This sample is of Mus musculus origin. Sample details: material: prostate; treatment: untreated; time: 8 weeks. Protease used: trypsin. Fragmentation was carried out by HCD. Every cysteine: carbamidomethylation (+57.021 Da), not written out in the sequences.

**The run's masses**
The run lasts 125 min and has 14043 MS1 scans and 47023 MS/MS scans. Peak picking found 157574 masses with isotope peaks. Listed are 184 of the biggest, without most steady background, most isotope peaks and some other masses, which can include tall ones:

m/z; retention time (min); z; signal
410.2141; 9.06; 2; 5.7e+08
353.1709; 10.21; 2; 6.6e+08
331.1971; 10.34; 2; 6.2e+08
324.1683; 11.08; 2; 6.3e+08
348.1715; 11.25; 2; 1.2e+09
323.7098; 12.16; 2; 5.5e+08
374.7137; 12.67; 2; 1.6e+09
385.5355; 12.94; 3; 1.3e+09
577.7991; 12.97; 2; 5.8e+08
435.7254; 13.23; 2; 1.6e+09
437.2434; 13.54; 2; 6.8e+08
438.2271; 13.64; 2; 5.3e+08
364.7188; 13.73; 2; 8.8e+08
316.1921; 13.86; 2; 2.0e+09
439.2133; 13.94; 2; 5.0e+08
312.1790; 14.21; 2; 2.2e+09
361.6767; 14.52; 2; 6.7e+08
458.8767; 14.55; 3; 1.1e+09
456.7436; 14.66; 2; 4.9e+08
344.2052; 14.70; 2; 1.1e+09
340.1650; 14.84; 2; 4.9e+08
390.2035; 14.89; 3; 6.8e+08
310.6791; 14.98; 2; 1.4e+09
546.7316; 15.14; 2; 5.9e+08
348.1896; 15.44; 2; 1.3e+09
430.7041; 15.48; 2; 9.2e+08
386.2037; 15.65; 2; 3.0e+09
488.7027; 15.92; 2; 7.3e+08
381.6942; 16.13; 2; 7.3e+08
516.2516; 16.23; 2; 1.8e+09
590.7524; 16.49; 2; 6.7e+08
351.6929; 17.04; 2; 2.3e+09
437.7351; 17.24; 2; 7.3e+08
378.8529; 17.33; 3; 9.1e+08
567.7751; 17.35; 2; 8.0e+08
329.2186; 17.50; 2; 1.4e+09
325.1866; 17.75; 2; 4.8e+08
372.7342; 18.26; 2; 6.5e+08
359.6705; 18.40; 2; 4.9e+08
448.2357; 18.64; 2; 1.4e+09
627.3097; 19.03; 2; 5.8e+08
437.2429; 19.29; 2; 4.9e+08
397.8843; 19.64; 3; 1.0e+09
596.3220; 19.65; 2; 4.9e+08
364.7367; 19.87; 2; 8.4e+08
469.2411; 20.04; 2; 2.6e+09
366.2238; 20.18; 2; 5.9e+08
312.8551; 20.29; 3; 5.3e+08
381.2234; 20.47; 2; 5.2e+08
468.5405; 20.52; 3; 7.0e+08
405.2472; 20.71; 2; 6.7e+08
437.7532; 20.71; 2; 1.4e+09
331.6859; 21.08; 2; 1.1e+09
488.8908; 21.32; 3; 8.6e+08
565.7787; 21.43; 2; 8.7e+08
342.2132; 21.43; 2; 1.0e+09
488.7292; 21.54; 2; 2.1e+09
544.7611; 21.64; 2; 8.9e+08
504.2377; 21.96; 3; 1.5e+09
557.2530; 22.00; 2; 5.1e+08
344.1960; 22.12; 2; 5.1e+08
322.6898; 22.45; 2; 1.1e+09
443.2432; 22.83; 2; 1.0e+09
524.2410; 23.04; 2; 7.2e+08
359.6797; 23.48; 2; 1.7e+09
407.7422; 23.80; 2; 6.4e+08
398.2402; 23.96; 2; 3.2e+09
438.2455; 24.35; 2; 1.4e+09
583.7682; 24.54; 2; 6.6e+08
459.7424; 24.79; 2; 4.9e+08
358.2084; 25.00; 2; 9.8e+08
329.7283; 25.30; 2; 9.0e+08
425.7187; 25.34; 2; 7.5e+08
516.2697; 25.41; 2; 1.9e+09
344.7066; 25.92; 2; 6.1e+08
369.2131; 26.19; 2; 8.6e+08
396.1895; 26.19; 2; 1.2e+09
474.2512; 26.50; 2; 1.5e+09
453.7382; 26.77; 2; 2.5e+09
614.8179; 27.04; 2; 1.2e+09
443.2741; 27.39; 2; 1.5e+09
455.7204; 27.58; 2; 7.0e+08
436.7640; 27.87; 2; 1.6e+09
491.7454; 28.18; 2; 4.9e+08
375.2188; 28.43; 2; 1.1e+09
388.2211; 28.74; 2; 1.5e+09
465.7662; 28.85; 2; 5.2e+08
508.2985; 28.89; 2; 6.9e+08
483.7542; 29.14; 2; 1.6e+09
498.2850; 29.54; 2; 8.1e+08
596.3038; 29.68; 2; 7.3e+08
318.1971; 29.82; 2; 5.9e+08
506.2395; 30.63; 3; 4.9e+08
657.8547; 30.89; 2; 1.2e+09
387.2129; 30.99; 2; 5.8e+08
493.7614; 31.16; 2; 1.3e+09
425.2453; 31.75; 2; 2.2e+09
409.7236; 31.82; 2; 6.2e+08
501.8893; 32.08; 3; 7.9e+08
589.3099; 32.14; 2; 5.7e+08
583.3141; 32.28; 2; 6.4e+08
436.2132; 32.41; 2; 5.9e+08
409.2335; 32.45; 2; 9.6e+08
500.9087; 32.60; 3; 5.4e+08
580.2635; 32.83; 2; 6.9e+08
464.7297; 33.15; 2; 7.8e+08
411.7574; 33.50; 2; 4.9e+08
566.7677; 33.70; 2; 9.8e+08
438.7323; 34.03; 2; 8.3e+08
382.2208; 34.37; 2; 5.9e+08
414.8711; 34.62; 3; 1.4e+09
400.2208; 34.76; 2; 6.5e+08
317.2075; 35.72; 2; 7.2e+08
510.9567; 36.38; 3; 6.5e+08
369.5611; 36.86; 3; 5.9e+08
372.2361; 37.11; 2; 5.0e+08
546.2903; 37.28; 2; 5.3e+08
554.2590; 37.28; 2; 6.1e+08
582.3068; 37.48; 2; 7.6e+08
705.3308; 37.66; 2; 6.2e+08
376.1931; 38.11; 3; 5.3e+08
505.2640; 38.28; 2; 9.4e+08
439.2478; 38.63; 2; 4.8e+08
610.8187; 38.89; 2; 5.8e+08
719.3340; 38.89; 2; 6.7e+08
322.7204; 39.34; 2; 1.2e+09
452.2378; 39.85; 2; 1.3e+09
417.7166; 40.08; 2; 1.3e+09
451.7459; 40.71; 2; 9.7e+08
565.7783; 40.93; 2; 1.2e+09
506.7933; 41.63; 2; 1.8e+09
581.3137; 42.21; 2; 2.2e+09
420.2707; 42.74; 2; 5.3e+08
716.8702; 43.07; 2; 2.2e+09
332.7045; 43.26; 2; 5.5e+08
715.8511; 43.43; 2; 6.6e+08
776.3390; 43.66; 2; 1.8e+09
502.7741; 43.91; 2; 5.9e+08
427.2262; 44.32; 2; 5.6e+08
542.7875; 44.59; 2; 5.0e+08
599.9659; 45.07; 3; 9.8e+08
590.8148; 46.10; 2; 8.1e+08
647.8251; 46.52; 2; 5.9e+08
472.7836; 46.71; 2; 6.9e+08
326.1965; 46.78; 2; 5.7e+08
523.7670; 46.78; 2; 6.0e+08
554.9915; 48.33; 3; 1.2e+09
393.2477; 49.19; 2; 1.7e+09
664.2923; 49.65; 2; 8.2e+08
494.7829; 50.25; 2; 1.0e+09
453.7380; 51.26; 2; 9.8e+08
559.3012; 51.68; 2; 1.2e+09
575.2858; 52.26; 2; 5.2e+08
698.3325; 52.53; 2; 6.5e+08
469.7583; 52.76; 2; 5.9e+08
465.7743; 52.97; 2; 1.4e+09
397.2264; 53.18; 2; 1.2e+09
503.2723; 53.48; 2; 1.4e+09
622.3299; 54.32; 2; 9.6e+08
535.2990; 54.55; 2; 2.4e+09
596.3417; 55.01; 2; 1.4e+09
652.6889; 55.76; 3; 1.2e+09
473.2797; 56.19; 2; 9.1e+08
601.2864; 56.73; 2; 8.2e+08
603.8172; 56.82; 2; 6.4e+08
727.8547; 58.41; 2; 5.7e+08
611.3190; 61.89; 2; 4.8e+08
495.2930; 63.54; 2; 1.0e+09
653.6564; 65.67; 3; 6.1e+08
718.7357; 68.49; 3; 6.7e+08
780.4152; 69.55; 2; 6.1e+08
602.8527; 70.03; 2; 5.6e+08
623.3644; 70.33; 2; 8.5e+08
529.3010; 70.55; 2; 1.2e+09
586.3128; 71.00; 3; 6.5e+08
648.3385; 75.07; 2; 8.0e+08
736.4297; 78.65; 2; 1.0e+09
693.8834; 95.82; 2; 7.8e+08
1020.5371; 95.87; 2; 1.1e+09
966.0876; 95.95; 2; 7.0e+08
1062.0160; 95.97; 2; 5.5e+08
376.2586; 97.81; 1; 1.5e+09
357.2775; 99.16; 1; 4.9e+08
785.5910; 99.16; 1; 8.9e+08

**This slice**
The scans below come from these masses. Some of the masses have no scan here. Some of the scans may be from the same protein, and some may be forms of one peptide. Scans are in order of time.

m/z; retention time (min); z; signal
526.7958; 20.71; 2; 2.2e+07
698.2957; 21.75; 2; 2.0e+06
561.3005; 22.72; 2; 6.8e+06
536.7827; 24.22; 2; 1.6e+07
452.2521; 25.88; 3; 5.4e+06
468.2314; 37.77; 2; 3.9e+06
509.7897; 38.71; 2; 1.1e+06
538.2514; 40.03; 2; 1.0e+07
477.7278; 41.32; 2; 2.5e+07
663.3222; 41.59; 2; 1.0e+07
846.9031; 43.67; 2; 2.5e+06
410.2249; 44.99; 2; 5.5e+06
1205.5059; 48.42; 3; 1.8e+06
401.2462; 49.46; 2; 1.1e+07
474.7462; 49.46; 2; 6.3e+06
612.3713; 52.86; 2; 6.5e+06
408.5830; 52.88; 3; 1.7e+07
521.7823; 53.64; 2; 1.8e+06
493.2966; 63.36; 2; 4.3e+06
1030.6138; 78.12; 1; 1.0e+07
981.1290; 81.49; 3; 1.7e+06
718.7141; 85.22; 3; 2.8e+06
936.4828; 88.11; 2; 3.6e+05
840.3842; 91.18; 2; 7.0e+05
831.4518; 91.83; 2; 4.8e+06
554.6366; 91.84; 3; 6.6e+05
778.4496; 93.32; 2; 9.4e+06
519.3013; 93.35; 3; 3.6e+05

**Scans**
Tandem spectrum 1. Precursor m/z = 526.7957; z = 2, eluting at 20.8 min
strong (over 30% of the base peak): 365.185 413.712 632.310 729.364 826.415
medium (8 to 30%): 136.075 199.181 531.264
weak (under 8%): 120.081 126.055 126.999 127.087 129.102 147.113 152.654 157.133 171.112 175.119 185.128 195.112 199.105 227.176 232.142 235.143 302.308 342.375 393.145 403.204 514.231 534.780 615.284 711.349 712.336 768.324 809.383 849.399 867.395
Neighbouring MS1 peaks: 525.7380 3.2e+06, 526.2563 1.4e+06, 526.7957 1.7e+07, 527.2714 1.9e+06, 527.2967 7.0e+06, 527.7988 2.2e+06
Peak assignments:
y1: 175.119
PP internal: 195.112
a2: 199.181
b2: 227.176
y6^2: 365.185
y3: 403.204
y7^2: 413.712
y4: 531.264
y5-17: 615.284
y5: 632.310
y6-18: 711.349
y6-17: 712.336
y6: 729.364
y7-17: 809.383
y7: 826.415
Best hit: LLPPTQNNR [99%]

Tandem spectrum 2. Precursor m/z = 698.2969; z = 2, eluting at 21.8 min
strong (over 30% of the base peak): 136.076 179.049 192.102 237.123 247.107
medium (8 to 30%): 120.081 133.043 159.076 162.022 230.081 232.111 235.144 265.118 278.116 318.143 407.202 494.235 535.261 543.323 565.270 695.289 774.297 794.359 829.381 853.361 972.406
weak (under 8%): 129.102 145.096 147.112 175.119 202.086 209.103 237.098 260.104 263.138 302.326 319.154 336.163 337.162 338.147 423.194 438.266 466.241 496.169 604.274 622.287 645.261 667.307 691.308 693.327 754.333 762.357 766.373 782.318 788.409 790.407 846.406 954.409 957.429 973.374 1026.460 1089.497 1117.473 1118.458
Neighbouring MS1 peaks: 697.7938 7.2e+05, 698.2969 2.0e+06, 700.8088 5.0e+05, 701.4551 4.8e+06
Peak assignments:
imm. C(cam): 133.043
imm. Y: 136.076
AS internal: 159.076
y1: 179.049
HA internal: 209.103
a2: 237.123
b2-18: 247.107
y2-18: 260.104
b2: 265.118
y2: 278.116
b3-18: 318.143
PTH internal: 336.163
HAQ internal: 337.162
PTHA internal: 407.202
b4: 423.194
PTHAQ internal: 535.261
PTHAQC internal: 695.289
y6: 774.297
b8: 829.381
b9: 957.429
y8: 972.406
b10: 1117.473
Best hit: YTASPTHAQCVC at M+1 [99%]

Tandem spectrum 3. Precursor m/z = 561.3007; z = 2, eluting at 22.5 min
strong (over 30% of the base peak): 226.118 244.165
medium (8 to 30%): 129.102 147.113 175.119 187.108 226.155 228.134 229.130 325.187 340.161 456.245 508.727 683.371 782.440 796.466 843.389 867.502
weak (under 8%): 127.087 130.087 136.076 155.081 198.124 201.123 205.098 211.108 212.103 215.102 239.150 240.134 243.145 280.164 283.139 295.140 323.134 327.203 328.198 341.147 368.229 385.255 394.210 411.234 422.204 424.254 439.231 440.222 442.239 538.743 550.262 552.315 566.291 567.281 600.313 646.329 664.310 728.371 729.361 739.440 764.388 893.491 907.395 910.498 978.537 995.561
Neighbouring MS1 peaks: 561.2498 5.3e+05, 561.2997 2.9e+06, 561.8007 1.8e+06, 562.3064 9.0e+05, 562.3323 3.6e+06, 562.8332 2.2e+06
Peak assignments:
y1-18: 129.102
y1-17: 130.087
y1: 147.113
b3: 212.103
y2-18: 226.155
y2: 244.165
GPQ internal: 283.139
b4-17: 323.134
PQV internal: 325.187
QVV internal: 327.203
b4: 340.161
QPD internal: 341.147
a5: 411.234
b5-17: 422.204
PQVV internal: 424.254
b5: 439.231
y4: 456.245
PQVVQ internal: 552.315
y5-18: 566.291
y5-17: 567.281
y6: 683.371
y7: 782.440
y8: 910.498
Best hit: GGPQVVQPDPK [99%]

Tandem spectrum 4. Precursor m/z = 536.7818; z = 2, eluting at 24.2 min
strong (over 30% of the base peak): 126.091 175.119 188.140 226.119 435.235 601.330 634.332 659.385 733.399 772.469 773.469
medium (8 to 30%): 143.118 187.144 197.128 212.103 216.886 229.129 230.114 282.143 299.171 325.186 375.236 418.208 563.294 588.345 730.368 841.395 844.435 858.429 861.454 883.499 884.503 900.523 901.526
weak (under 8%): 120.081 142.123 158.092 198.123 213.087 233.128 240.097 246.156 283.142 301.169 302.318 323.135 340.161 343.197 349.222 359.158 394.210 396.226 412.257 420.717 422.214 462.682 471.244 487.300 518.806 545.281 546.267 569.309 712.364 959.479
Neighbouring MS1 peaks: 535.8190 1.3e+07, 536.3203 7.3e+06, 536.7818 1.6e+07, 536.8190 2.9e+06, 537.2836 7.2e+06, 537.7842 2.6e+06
Peak assignments:
y1-17: 158.092
y1: 175.119
b3: 212.103
GPQ internal: 283.142
QVA internal: 299.171
b4-17: 323.135
PQV internal: 325.186
b4: 340.161
PQVA internal: 396.226
y3-17: 418.208
y3: 435.235
y8-17^2: 471.244
y4-18: 545.281
y4-17: 546.267
y4: 563.294
y5: 634.332
y6: 733.399
y7-17: 844.435
y7: 861.454
Best hit: GGPQVAQPYR [99%]

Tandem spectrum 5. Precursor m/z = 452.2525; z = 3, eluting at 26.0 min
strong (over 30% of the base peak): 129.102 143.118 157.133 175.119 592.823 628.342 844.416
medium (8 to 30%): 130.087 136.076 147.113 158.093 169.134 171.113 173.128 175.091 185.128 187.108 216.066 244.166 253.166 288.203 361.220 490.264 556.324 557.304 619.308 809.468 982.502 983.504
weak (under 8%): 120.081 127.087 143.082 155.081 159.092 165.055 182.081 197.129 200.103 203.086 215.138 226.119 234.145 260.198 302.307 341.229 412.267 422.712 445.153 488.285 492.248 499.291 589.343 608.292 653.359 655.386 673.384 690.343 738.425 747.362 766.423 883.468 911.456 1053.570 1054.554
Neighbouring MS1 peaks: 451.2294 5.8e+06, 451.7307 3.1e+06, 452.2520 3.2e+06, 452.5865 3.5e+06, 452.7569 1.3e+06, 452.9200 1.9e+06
Peak assignments:
AA internal: 143.082
a2: 143.118
AL-28 internal: 157.133
y1-17: 158.093
b2: 171.113
y1: 175.119
AL internal: 185.128
SV internal: 187.108
PQ internal: 226.119
ALR internal: 341.229
y3: 361.220
AALR internal: 412.267
y7^2: 422.712
y4: 490.264
y8-17^2: 492.248
y9^2: 557.304
y10^2: 592.823
y5: 619.308
y11^2: 628.342
y6: 747.362
y7: 844.416
y8-18: 982.502
y8-18 M+1: 983.504
Best hit: VAALRPQEESVR [99%]

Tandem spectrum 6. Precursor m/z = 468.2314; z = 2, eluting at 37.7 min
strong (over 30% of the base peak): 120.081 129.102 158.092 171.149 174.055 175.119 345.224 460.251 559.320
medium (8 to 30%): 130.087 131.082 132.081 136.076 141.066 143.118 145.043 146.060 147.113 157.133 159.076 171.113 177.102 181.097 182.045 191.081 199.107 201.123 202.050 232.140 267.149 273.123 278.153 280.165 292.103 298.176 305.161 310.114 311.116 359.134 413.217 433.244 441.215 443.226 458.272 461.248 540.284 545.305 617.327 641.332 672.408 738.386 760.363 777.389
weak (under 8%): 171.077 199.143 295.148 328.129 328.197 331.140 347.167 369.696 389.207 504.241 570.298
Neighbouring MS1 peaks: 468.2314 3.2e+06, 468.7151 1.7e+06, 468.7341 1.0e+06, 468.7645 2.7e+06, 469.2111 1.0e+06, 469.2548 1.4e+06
Peak assignments:
y1-18: 129.102
y1-17: 130.087
y1: 147.113
y2-17: 201.123
y4: 433.244
Best hit: QDKMTNAK [55%]; else none of these [45%]

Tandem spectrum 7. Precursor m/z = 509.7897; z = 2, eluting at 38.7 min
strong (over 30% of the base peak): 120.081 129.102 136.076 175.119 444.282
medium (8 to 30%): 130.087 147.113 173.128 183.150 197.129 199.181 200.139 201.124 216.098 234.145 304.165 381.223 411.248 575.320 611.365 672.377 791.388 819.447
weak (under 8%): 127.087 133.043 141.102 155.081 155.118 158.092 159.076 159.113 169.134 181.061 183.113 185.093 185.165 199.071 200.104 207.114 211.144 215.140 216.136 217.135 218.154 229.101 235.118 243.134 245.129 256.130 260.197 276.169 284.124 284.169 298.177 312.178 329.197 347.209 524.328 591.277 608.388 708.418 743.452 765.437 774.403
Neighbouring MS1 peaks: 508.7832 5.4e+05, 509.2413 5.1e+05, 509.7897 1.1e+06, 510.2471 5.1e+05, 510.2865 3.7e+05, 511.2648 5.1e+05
Peak assignments:
imm. F: 120.081
y1-18: 129.102
y1-17: 130.087
y1: 147.113
b2-17: 183.113
b2: 200.139
y2-18: 216.136
y2: 234.145
PIS internal: 298.177
b3-18: 329.197
b3: 347.209
y4: 444.282
y5: 575.320
y6: 672.377
y7: 819.447
Best hit: AKFPMPISK [99%]

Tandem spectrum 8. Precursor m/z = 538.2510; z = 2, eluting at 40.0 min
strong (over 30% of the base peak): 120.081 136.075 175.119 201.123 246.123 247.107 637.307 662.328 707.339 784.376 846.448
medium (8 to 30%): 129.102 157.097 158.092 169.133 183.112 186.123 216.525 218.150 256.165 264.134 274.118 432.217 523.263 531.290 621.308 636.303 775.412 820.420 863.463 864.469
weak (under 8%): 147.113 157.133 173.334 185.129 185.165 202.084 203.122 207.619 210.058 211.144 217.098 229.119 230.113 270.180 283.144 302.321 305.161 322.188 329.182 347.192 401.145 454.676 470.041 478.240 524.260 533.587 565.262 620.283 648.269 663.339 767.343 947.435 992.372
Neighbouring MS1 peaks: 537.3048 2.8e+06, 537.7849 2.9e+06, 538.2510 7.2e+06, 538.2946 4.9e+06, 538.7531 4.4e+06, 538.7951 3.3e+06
Peak assignments:
imm. F: 120.081
imm. Y: 136.075
y1-17: 158.092
y1: 175.119
a2: 264.134
b2-18: 274.118
y2-17: 305.161
y2: 322.188
y4: 523.263
y5-17: 620.283
y5: 637.307
y6-17: 767.343
y6: 784.376
y7: 947.435
Best hit: QYFNSNFR [99%]
Likely also present: VGVLAASMEAK, charge 2, m/z 538.29; its peaks: y1 147.113, b2 157.097, y2 218.150, b3 256.165, y3 347.192, y5 565.262, y6 636.303, y7 707.339, y8 820.420

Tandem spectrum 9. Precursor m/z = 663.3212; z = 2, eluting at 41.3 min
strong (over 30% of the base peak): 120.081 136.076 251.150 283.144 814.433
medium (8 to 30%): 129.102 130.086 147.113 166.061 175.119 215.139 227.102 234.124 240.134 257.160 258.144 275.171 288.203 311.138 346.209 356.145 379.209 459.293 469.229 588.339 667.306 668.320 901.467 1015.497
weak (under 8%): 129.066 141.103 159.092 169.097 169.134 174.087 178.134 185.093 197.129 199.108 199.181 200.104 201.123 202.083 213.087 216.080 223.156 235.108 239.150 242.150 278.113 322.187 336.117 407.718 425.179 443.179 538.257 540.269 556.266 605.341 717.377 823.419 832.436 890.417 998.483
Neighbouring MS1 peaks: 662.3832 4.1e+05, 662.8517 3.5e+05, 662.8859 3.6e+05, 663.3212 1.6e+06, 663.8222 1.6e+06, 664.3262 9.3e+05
Peak assignments:
imm. F: 120.081
y1-18: 129.102
y1-17: 130.086
imm. Y: 136.076
y1: 147.113
NS-28 internal: 174.087
SP internal: 185.093
PE-28 internal: 199.108
AQ internal: 200.104
NS internal: 202.083
PE internal: 227.102
y2-18: 257.160
y2-17: 258.144
y2: 275.171
YN internal: 278.113
a2: 283.144
b2: 311.138
y3: 346.209
PEE internal: 356.145
y7^2: 407.718
b3: 425.179
SPEE internal: 443.179
y4: 459.293
PEEL internal: 469.229
PEELA internal: 540.269
y5: 588.339
PEELAQ internal: 668.320
y6: 717.377
y7: 814.433
y8: 901.467
y9-17: 998.483
y9: 1015.497
Best hit: FYNSPEELAQK [99%]

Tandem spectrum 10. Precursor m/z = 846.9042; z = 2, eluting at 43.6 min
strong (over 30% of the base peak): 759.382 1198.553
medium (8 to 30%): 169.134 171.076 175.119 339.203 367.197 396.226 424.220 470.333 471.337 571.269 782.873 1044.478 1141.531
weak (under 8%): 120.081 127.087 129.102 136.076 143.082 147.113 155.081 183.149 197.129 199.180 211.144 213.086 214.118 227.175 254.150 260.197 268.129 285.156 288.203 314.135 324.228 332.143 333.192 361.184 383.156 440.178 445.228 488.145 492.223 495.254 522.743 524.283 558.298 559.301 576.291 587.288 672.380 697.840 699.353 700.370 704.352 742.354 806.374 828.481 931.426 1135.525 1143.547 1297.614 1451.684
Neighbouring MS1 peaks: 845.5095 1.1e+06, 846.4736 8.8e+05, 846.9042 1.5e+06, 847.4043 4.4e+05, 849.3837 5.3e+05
Peak assignments:
GP-28 internal: 127.087
P(+15.99)G-28 internal: 143.082
GP internal: 155.081
PV-28 internal: 169.134
P(+15.99)G internal: 171.076
y1: 175.119
PV internal: 197.129
DP internal: 213.086
a3: 214.118
GPV internal: 254.150
P(+15.99)GP internal: 268.129
y3: 361.184
P(+15.99)GPV internal: 367.197
PP(+15.99)GD internal: 383.156
P(+15.99)GPVG internal: 424.220
P(+15.99)GDPG internal: 440.178
y4: 492.223
b6: 495.254
y10^2: 522.743
y11^2: 571.269
y14^2: 697.840
y7-17: 742.354
y7: 759.382
y16^2: 782.873
y9: 931.426
y10: 1044.478
y11: 1141.531
y12: 1198.553
y13: 1297.614
y15: 1451.684
Best hit: GAP(+15.99)GPVGPP(+15.99)GDPGLMGER [90%]

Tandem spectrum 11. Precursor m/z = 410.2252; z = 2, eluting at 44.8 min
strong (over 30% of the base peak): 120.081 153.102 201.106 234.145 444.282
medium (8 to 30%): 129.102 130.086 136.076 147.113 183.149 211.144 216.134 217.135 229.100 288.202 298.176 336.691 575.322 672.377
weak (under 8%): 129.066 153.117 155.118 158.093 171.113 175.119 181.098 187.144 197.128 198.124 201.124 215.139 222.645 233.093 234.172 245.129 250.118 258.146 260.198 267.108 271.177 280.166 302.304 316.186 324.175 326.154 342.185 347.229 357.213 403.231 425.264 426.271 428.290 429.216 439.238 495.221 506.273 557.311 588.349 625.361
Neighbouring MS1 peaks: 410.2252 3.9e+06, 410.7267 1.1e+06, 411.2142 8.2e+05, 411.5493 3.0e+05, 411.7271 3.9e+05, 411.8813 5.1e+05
Compared with scan 7, this peptide measures about 199.13 Da lighter. Recurring here: scan 7's y1, y2, y4, y5 and y6.
Peak assignments:
imm. F: 120.081
y1-18: 129.102
y1-17: 130.086
y1: 147.113
PI-28 internal: 183.149
PM-28 internal: 201.106
IS internal: 201.124
PI internal: 211.144
y2-18: 216.134
a2: 217.135
y4^2: 222.645
PM internal: 229.100
y2: 234.145
b2: 245.129
PIS-18 internal: 280.166
PIS internal: 298.176
PMP internal: 326.154
y6^2: 336.691
MPI internal: 342.185
y3: 347.229
y4-18: 426.271
MPIS internal: 429.216
PMPI internal: 439.238
y4: 444.282
y5-18: 557.311
y5: 575.322
y6: 672.377
Best hit: FPMPISK [99%]

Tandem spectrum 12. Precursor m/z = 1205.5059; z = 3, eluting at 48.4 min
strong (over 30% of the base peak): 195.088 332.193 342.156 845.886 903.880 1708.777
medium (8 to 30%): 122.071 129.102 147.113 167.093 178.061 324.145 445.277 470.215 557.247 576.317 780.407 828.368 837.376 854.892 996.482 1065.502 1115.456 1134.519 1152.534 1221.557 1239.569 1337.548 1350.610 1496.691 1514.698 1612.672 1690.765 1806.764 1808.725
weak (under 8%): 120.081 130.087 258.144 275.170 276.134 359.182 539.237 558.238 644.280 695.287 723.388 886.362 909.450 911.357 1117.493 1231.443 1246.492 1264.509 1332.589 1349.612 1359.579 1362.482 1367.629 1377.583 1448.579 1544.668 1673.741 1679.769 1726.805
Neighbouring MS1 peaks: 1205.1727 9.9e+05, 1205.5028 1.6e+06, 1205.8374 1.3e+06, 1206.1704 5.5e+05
Peak assignments: no ion series assigned
Best hit: none found

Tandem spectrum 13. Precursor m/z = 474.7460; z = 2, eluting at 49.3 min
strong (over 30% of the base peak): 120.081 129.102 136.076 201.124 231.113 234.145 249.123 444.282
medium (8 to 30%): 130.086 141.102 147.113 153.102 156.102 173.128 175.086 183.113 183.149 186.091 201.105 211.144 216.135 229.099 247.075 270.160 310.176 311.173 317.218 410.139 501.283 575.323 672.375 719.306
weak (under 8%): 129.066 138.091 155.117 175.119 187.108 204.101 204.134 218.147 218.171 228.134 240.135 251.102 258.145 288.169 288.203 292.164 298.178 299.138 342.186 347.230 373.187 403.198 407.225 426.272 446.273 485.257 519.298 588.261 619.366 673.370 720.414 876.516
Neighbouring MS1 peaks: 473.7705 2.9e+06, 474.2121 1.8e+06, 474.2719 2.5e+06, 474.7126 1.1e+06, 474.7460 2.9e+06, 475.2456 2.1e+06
Compared with scan 11, the neutral mass is about 129.04 Da heavier. Shared peaks include scan 11's y1, y2, y3, y4, y5 and y6.
Peak assignments:
imm. F: 120.081
y1-18: 129.102
y1-17: 130.086
y1: 147.113
y2-18: 216.135
y2: 234.145
a2: 249.123
PIS internal: 298.178
MPI internal: 342.186
y3: 347.230
y4-18: 426.272
y4: 444.282
y5: 575.323
y6: 672.375
Best hit: EFPMPISK [99%]

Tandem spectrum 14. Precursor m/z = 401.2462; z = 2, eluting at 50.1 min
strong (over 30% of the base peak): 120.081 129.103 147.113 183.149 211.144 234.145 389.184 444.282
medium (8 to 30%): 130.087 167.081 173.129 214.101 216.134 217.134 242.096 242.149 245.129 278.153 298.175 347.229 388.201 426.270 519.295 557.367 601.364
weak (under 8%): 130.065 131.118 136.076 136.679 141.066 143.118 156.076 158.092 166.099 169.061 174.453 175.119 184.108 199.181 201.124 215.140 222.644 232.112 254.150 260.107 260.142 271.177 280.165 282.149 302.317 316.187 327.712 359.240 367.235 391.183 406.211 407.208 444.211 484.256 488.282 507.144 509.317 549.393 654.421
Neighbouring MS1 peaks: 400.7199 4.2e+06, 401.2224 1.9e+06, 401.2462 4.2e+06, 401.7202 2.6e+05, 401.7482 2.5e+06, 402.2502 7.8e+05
Peak assignments:
imm. F: 120.081
y1-18: 129.103
y1-17: 130.087
y1: 147.113
IS-28 internal: 173.129
PI-28 internal: 183.149
IS internal: 201.124
PI internal: 211.144
y2-18: 216.134
a2: 217.134
y4^2: 222.644
y2: 234.145
b2: 245.129
PIS-18 internal: 280.165
PIS internal: 298.175
y6^2: 327.712
y3: 347.229
y4-18: 426.270
y4: 444.282
y5: 557.367
y6: 654.421
Best hit: FPIPISK [98%]

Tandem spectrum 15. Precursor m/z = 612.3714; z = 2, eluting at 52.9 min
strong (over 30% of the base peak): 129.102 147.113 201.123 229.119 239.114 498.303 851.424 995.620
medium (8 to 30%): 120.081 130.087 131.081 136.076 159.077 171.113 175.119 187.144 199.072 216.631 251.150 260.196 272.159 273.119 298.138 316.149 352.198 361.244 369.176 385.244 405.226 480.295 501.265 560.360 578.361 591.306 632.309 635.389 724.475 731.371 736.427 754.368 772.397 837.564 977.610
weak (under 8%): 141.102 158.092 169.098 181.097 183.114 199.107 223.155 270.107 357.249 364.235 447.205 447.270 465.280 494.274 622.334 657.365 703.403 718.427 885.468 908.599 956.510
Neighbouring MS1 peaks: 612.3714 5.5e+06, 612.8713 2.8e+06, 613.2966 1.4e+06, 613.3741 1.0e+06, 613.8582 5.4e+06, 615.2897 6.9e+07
Peak assignments:
y1-18: 129.102
y1-17: 130.087
SA-28 internal: 131.081
y1: 147.113
SA internal: 159.077
a2: 201.123
LH-28 internal: 223.155
b2: 229.119
HT internal: 239.114
LH internal: 251.150
y2: 260.196
SAL internal: 272.159
b3-18: 298.138
b3: 316.149
LHT internal: 352.198
y3: 361.244
LLH internal: 364.235
b4-18: 369.176
SALL internal: 385.244
LLHT internal: 465.280
y4-18: 480.295
y4: 498.303
y6: 724.475
y7: 837.564
y8: 908.599
y9-18: 977.610
y9: 995.620
Best hit: VESALLLHTLK [99%]

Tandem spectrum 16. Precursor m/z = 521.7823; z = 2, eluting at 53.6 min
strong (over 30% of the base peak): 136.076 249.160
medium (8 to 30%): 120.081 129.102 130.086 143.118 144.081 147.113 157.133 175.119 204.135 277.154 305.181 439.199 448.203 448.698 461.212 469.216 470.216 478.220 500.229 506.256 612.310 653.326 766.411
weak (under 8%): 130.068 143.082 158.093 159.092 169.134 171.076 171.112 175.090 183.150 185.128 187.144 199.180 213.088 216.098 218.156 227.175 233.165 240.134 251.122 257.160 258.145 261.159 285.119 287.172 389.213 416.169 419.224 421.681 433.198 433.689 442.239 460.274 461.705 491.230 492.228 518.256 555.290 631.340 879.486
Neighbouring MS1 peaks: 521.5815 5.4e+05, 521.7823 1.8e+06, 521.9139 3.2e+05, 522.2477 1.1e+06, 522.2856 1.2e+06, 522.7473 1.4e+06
Peak assignments:
imm. F: 120.081
y1-18: 129.102
y1-17: 130.086
imm. Y: 136.076
y1: 147.113
LL-28 internal: 199.180
y2: 204.135
NT internal: 216.098
LL internal: 227.175
LF-28 internal: 233.165
a2: 249.160
LF internal: 261.159
b2: 277.154
y3-18: 287.172
y3: 305.181
y4: 419.224
y5: 506.256
y6: 653.326
y7: 766.411
y8: 879.486
Best hit: YLLFSNTGK [99%]

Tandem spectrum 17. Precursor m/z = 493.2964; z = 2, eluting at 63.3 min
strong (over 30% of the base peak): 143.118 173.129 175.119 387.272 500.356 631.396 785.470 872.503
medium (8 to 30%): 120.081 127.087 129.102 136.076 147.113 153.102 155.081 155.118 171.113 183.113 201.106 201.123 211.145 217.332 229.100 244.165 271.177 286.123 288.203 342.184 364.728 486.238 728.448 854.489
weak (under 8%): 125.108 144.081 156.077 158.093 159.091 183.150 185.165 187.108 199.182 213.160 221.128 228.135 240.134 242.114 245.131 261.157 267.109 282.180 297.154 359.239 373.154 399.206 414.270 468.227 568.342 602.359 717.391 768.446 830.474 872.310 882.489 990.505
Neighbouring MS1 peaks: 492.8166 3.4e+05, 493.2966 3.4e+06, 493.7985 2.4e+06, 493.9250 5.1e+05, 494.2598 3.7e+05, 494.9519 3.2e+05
Peak assignments:
GP-28 internal: 127.087
GP internal: 155.081
y1-17: 158.093
a2: 173.129
y1: 175.119
b2-18: 183.113
LV-28 internal: 185.165
PM-28 internal: 201.106
b2: 201.123
LV internal: 213.160
PM internal: 229.100
b3-18: 240.134
SGP internal: 242.114
ML internal: 245.131
y2-17: 271.177
GPM internal: 286.123
y2: 288.203
PML internal: 342.184
y6^2: 364.728
SGPM internal: 373.154
y3: 387.272
GPML internal: 399.206
b5-18: 468.227
b5: 486.238
y4: 500.356
y5: 631.396
y6: 728.448
y7-17: 768.446
y7: 785.470
y8-18: 854.489
y8: 872.503
Best hit: LSGPMLVLR [99%]

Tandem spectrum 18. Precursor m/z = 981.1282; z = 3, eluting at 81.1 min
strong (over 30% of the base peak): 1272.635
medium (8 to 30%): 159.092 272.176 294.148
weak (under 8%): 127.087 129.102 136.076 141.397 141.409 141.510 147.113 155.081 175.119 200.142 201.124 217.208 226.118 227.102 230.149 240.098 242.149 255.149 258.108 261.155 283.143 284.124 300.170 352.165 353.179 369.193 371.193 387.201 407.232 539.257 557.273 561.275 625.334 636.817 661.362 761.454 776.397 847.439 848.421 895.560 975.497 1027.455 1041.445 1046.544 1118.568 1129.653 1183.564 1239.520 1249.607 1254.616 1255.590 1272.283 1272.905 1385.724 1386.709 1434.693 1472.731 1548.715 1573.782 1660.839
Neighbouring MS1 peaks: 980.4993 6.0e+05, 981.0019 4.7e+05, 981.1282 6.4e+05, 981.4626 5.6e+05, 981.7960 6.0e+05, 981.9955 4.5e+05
Peak assignments:
a2: 127.087
y1-18: 129.102
y1: 147.113
b2: 155.081
y2-64: 230.149
b3: 284.124
y2: 294.148
y3: 407.232
b11: 1027.455
y13: 1548.715
Best hit: GPEGPQGPP(+15.99)GHVGPP(+15.99)GPDECEILDIIM(+15.99)K [30%]; else none of these [70%]

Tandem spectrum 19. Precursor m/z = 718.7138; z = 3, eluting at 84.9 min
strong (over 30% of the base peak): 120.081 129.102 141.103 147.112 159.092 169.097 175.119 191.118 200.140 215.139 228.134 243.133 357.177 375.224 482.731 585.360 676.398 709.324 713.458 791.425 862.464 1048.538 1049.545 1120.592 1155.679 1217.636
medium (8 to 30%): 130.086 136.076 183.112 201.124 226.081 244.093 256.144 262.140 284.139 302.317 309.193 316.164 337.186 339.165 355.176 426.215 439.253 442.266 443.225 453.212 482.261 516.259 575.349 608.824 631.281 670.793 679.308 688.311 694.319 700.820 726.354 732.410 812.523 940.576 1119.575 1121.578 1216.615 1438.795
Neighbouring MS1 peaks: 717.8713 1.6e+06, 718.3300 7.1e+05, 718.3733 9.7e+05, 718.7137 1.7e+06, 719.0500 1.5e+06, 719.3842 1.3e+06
Peak assignments:
y1-18: 129.102
y1-17: 130.086
y1: 147.112
imm. W: 159.092
a2: 215.139
b2: 243.133
y2: 262.140
b3-18: 339.165
b3: 357.177
y3: 375.224
PILD internal: 439.253
SQQV internal: 443.225
y5: 585.360
y6: 713.458
PWSQQV internal: 726.354
y7: 812.523
y8: 940.576
y10: 1155.679
y12: 1438.795
Best hit: LENIMDPWSQQVKPILDK [99%]

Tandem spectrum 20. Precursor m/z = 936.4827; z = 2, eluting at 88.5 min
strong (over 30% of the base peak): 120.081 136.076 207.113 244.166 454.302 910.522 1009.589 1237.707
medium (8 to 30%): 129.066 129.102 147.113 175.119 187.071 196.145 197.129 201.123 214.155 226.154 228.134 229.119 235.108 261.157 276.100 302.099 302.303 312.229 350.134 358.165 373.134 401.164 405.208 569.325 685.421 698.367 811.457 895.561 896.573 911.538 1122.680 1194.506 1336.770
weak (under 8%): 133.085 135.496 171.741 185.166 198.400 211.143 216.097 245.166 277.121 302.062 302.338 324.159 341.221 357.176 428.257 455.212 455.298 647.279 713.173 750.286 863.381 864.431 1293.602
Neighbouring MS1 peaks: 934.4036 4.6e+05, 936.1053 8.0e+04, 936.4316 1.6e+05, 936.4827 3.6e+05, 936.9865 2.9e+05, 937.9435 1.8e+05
Peak assignments:
y1-18: 129.102
imm. Y: 136.076
y1: 147.113
AD internal: 187.071
EV-28 internal: 201.123
a2: 207.113
PL internal: 211.143
y2-18: 226.154
EV internal: 229.119
b2: 235.108
y2: 244.166
DGE internal: 302.099
IVV internal: 312.229
b3: 350.134
ADGE internal: 373.134
DGEV internal: 401.164
y4: 454.302
LEDP internal: 455.212
y5: 569.325
y6: 698.367
b7: 750.286
y7: 811.457
b8: 863.381
y8: 910.522
y9: 1009.589
y10: 1122.680
y11: 1237.707
y12: 1336.770
Best hit: YADGEVDIVVLEDPLPK [99%]

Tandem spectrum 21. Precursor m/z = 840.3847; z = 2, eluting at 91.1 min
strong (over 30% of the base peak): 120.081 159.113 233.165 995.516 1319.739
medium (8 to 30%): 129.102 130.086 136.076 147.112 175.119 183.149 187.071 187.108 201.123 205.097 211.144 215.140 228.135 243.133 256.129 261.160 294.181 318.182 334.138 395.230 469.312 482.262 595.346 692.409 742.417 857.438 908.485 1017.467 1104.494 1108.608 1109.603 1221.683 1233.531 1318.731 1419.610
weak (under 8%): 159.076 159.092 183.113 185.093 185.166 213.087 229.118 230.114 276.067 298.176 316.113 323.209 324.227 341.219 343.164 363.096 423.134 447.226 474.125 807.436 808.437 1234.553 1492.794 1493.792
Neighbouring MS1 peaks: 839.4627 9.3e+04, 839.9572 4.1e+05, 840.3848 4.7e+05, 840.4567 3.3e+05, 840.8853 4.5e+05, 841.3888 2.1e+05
Peak assignments:
imm. F: 120.081
y1-18: 129.102
y1-17: 130.086
y1: 147.112
GE-28 internal: 159.076
LS-18 internal: 183.113
GE internal: 187.071
LS internal: 201.123
FG internal: 205.097
a2: 233.165
b2: 261.160
CD internal: 276.067
y2: 294.181
GEE internal: 316.113
b3: 318.182
FGE internal: 334.138
SCD internal: 363.096
y3: 395.230
CDF internal: 423.134
b4: 447.226
y4: 482.262
y5: 595.346
y6: 742.417
y7: 857.438
y8: 1017.467
y9: 1104.494
y10: 1233.531
y12: 1419.610
Best hit: LFGEESCDFLSTFK [99%]
Likely also present: SVSSPLLSTDAVSFLR, charge 2, m/z 839.96; its peaks: y1 175.119, b2 187.108, y6 692.409, y7 807.436, y8 908.485, y9 995.516, y10 1108.608, y11 1221.683, y12 1318.731, y14 1492.794

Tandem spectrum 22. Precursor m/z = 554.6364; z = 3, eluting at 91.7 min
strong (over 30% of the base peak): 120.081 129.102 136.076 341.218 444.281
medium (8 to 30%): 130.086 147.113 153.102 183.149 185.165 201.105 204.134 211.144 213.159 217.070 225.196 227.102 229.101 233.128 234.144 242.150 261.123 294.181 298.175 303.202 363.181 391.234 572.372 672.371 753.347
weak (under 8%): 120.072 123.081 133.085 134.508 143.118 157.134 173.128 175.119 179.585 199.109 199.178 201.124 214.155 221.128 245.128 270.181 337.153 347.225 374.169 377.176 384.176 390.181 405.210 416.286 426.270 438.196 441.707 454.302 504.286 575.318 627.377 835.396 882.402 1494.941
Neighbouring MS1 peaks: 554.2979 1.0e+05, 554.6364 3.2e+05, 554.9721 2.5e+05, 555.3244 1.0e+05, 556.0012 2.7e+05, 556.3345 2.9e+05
Relative to scan 13, this peptide measures about 713.41 Da heavier. Recurring here: that scan's y1, y2, y3, y4, y5 and y6.
Peak assignments:
imm. F: 120.081
y1-18: 129.102
y1-17: 130.086
imm. Y: 136.076
y1: 147.113
IS-28 internal: 173.128
PI-28 internal: 183.149
a2: 185.165
PE-28 internal: 199.109
PM-28 internal: 201.105
IS internal: 201.124
PI internal: 211.144
b2: 213.159
IQ-28 internal: 214.155
PE internal: 227.102
PM internal: 229.101
YP-28 internal: 233.128
y2: 234.144
IQ internal: 242.150
FP internal: 245.128
YP internal: 261.123
PIS internal: 298.175
b3: 341.218
y3: 347.225
PEF internal: 374.169
QLY internal: 405.210
y4-18: 426.270
y4: 444.281
b4: 454.302
y5: 575.318
y6: 672.371
Best hit: VIQLYPEFPMPISK [99%]

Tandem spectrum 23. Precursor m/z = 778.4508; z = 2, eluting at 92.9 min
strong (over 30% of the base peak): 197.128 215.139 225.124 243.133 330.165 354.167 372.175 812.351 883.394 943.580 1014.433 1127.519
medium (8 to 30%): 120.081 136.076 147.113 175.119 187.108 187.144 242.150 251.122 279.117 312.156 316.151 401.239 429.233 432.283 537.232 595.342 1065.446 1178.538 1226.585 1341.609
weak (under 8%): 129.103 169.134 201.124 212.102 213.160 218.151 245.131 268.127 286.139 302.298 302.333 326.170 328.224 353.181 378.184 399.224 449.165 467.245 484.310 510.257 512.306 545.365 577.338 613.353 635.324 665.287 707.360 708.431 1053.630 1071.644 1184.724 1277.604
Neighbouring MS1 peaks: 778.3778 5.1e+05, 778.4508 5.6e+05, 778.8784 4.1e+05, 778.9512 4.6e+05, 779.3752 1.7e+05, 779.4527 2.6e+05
Peak assignments:
y1-18: 129.103
y1: 147.113
y2-17: 201.124
a2: 215.139
y2: 218.151
b2-18: 225.124
b2: 243.133
PST-18 internal: 268.127
PST internal: 286.139
TLL internal: 328.224
b3-18: 354.167
b3: 372.175
PSTL internal: 399.224
y4: 432.283
b4-18: 467.245
PSTLL internal: 512.306
y5: 545.365
PSTLLT internal: 613.353
y9: 943.580
y10-18: 1053.630
y10: 1071.644
y11: 1184.724
Best hit: ELELQPSTLLTLAK [99%]
Likely also present: MFVLDEADEMLSR, charge 2, m/z 778.36; its peaks: y1 175.119, b2 279.117, b3 378.184, y9 1065.446, y10 1178.538, y11 1277.604

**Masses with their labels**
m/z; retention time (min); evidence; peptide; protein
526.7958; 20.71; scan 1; LLPPTQNNR; Col6a1
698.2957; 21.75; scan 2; YTASPTHAQCVC at M+1; Aoc1l3
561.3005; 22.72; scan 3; GGPQVVQPDPK; Aoc1l3
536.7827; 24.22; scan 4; GGPQVAQPYR; Aoc1l3
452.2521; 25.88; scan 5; VAALRPQEESVR; Man1c1
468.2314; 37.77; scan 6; QDKMTNAK (uncertain); Iqgap1, if the peptide is right
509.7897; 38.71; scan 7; AKFPMPISK; Aoc1l3
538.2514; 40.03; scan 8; QYFNSNFR; Aoc1l3
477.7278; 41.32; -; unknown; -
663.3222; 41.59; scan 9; FYNSPEELAQK; Aoc1l3
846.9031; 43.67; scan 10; GAP(+15.99)GPVGPP(+15.99)GDPGLMGER; Col6a1
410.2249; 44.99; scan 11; FPMPISK; Aoc1l3
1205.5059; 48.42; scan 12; unknown; -
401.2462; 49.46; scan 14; FPIPISK; Aoc1l3
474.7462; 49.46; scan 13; EFPMPISK; Aoc1l3
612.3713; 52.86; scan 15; VESALLLHTLK; Aoc1l3
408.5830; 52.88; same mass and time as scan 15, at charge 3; VESALLLHTLK; Aoc1l3
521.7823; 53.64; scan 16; YLLFSNTGK; Aoc1l3
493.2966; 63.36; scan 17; LSGPMLVLR; Aoc1l3
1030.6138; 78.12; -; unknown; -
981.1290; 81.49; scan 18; GPEGPQGPP(+15.99)GHVGPP(+15.99)GPDECEILDIIM(+15.99)K (only a guess); Col6a1, if the peptide is right
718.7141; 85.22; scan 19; LENIMDPWSQQVKPILDK; Aoc1l3
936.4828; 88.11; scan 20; YADGEVDIVVLEDPLPK; Aoc1l3
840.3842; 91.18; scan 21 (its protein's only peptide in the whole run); LFGEESCDFLSTFK; Serpinb8 (rests on one peptide)
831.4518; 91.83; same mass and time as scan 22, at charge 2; VIQLYPEFPMPISK; Aoc1l3
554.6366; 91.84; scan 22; VIQLYPEFPMPISK; Aoc1l3
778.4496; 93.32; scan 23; ELELQPSTLLTLAK; Aoc1l3
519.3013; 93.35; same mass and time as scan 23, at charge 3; ELELQPSTLLTLAK; Aoc1l3

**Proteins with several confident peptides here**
- Scans 1 and 10: 2 peptides of Collagen alpha-1(VI) chain (Col6a1, Q04857). These scans cover residues 490-507 and 713-721 of its 1025 residues. Scan 18 may belong here too.
- Scans 2, 3, 4, 7, 8, 9, 11, 13, 14, 15, 16, 17, 19, 20, 22 and 23: 16 peptides of Amine oxidase (Aoc1l3, Q6WIZ7). These scans cover residues 58-71, 151-161, 247-274, 302-315, 327-343, 352-362, 379-387, 533-540, 549-557, 640-657, 677-685 and 809-820 of its 820 residues.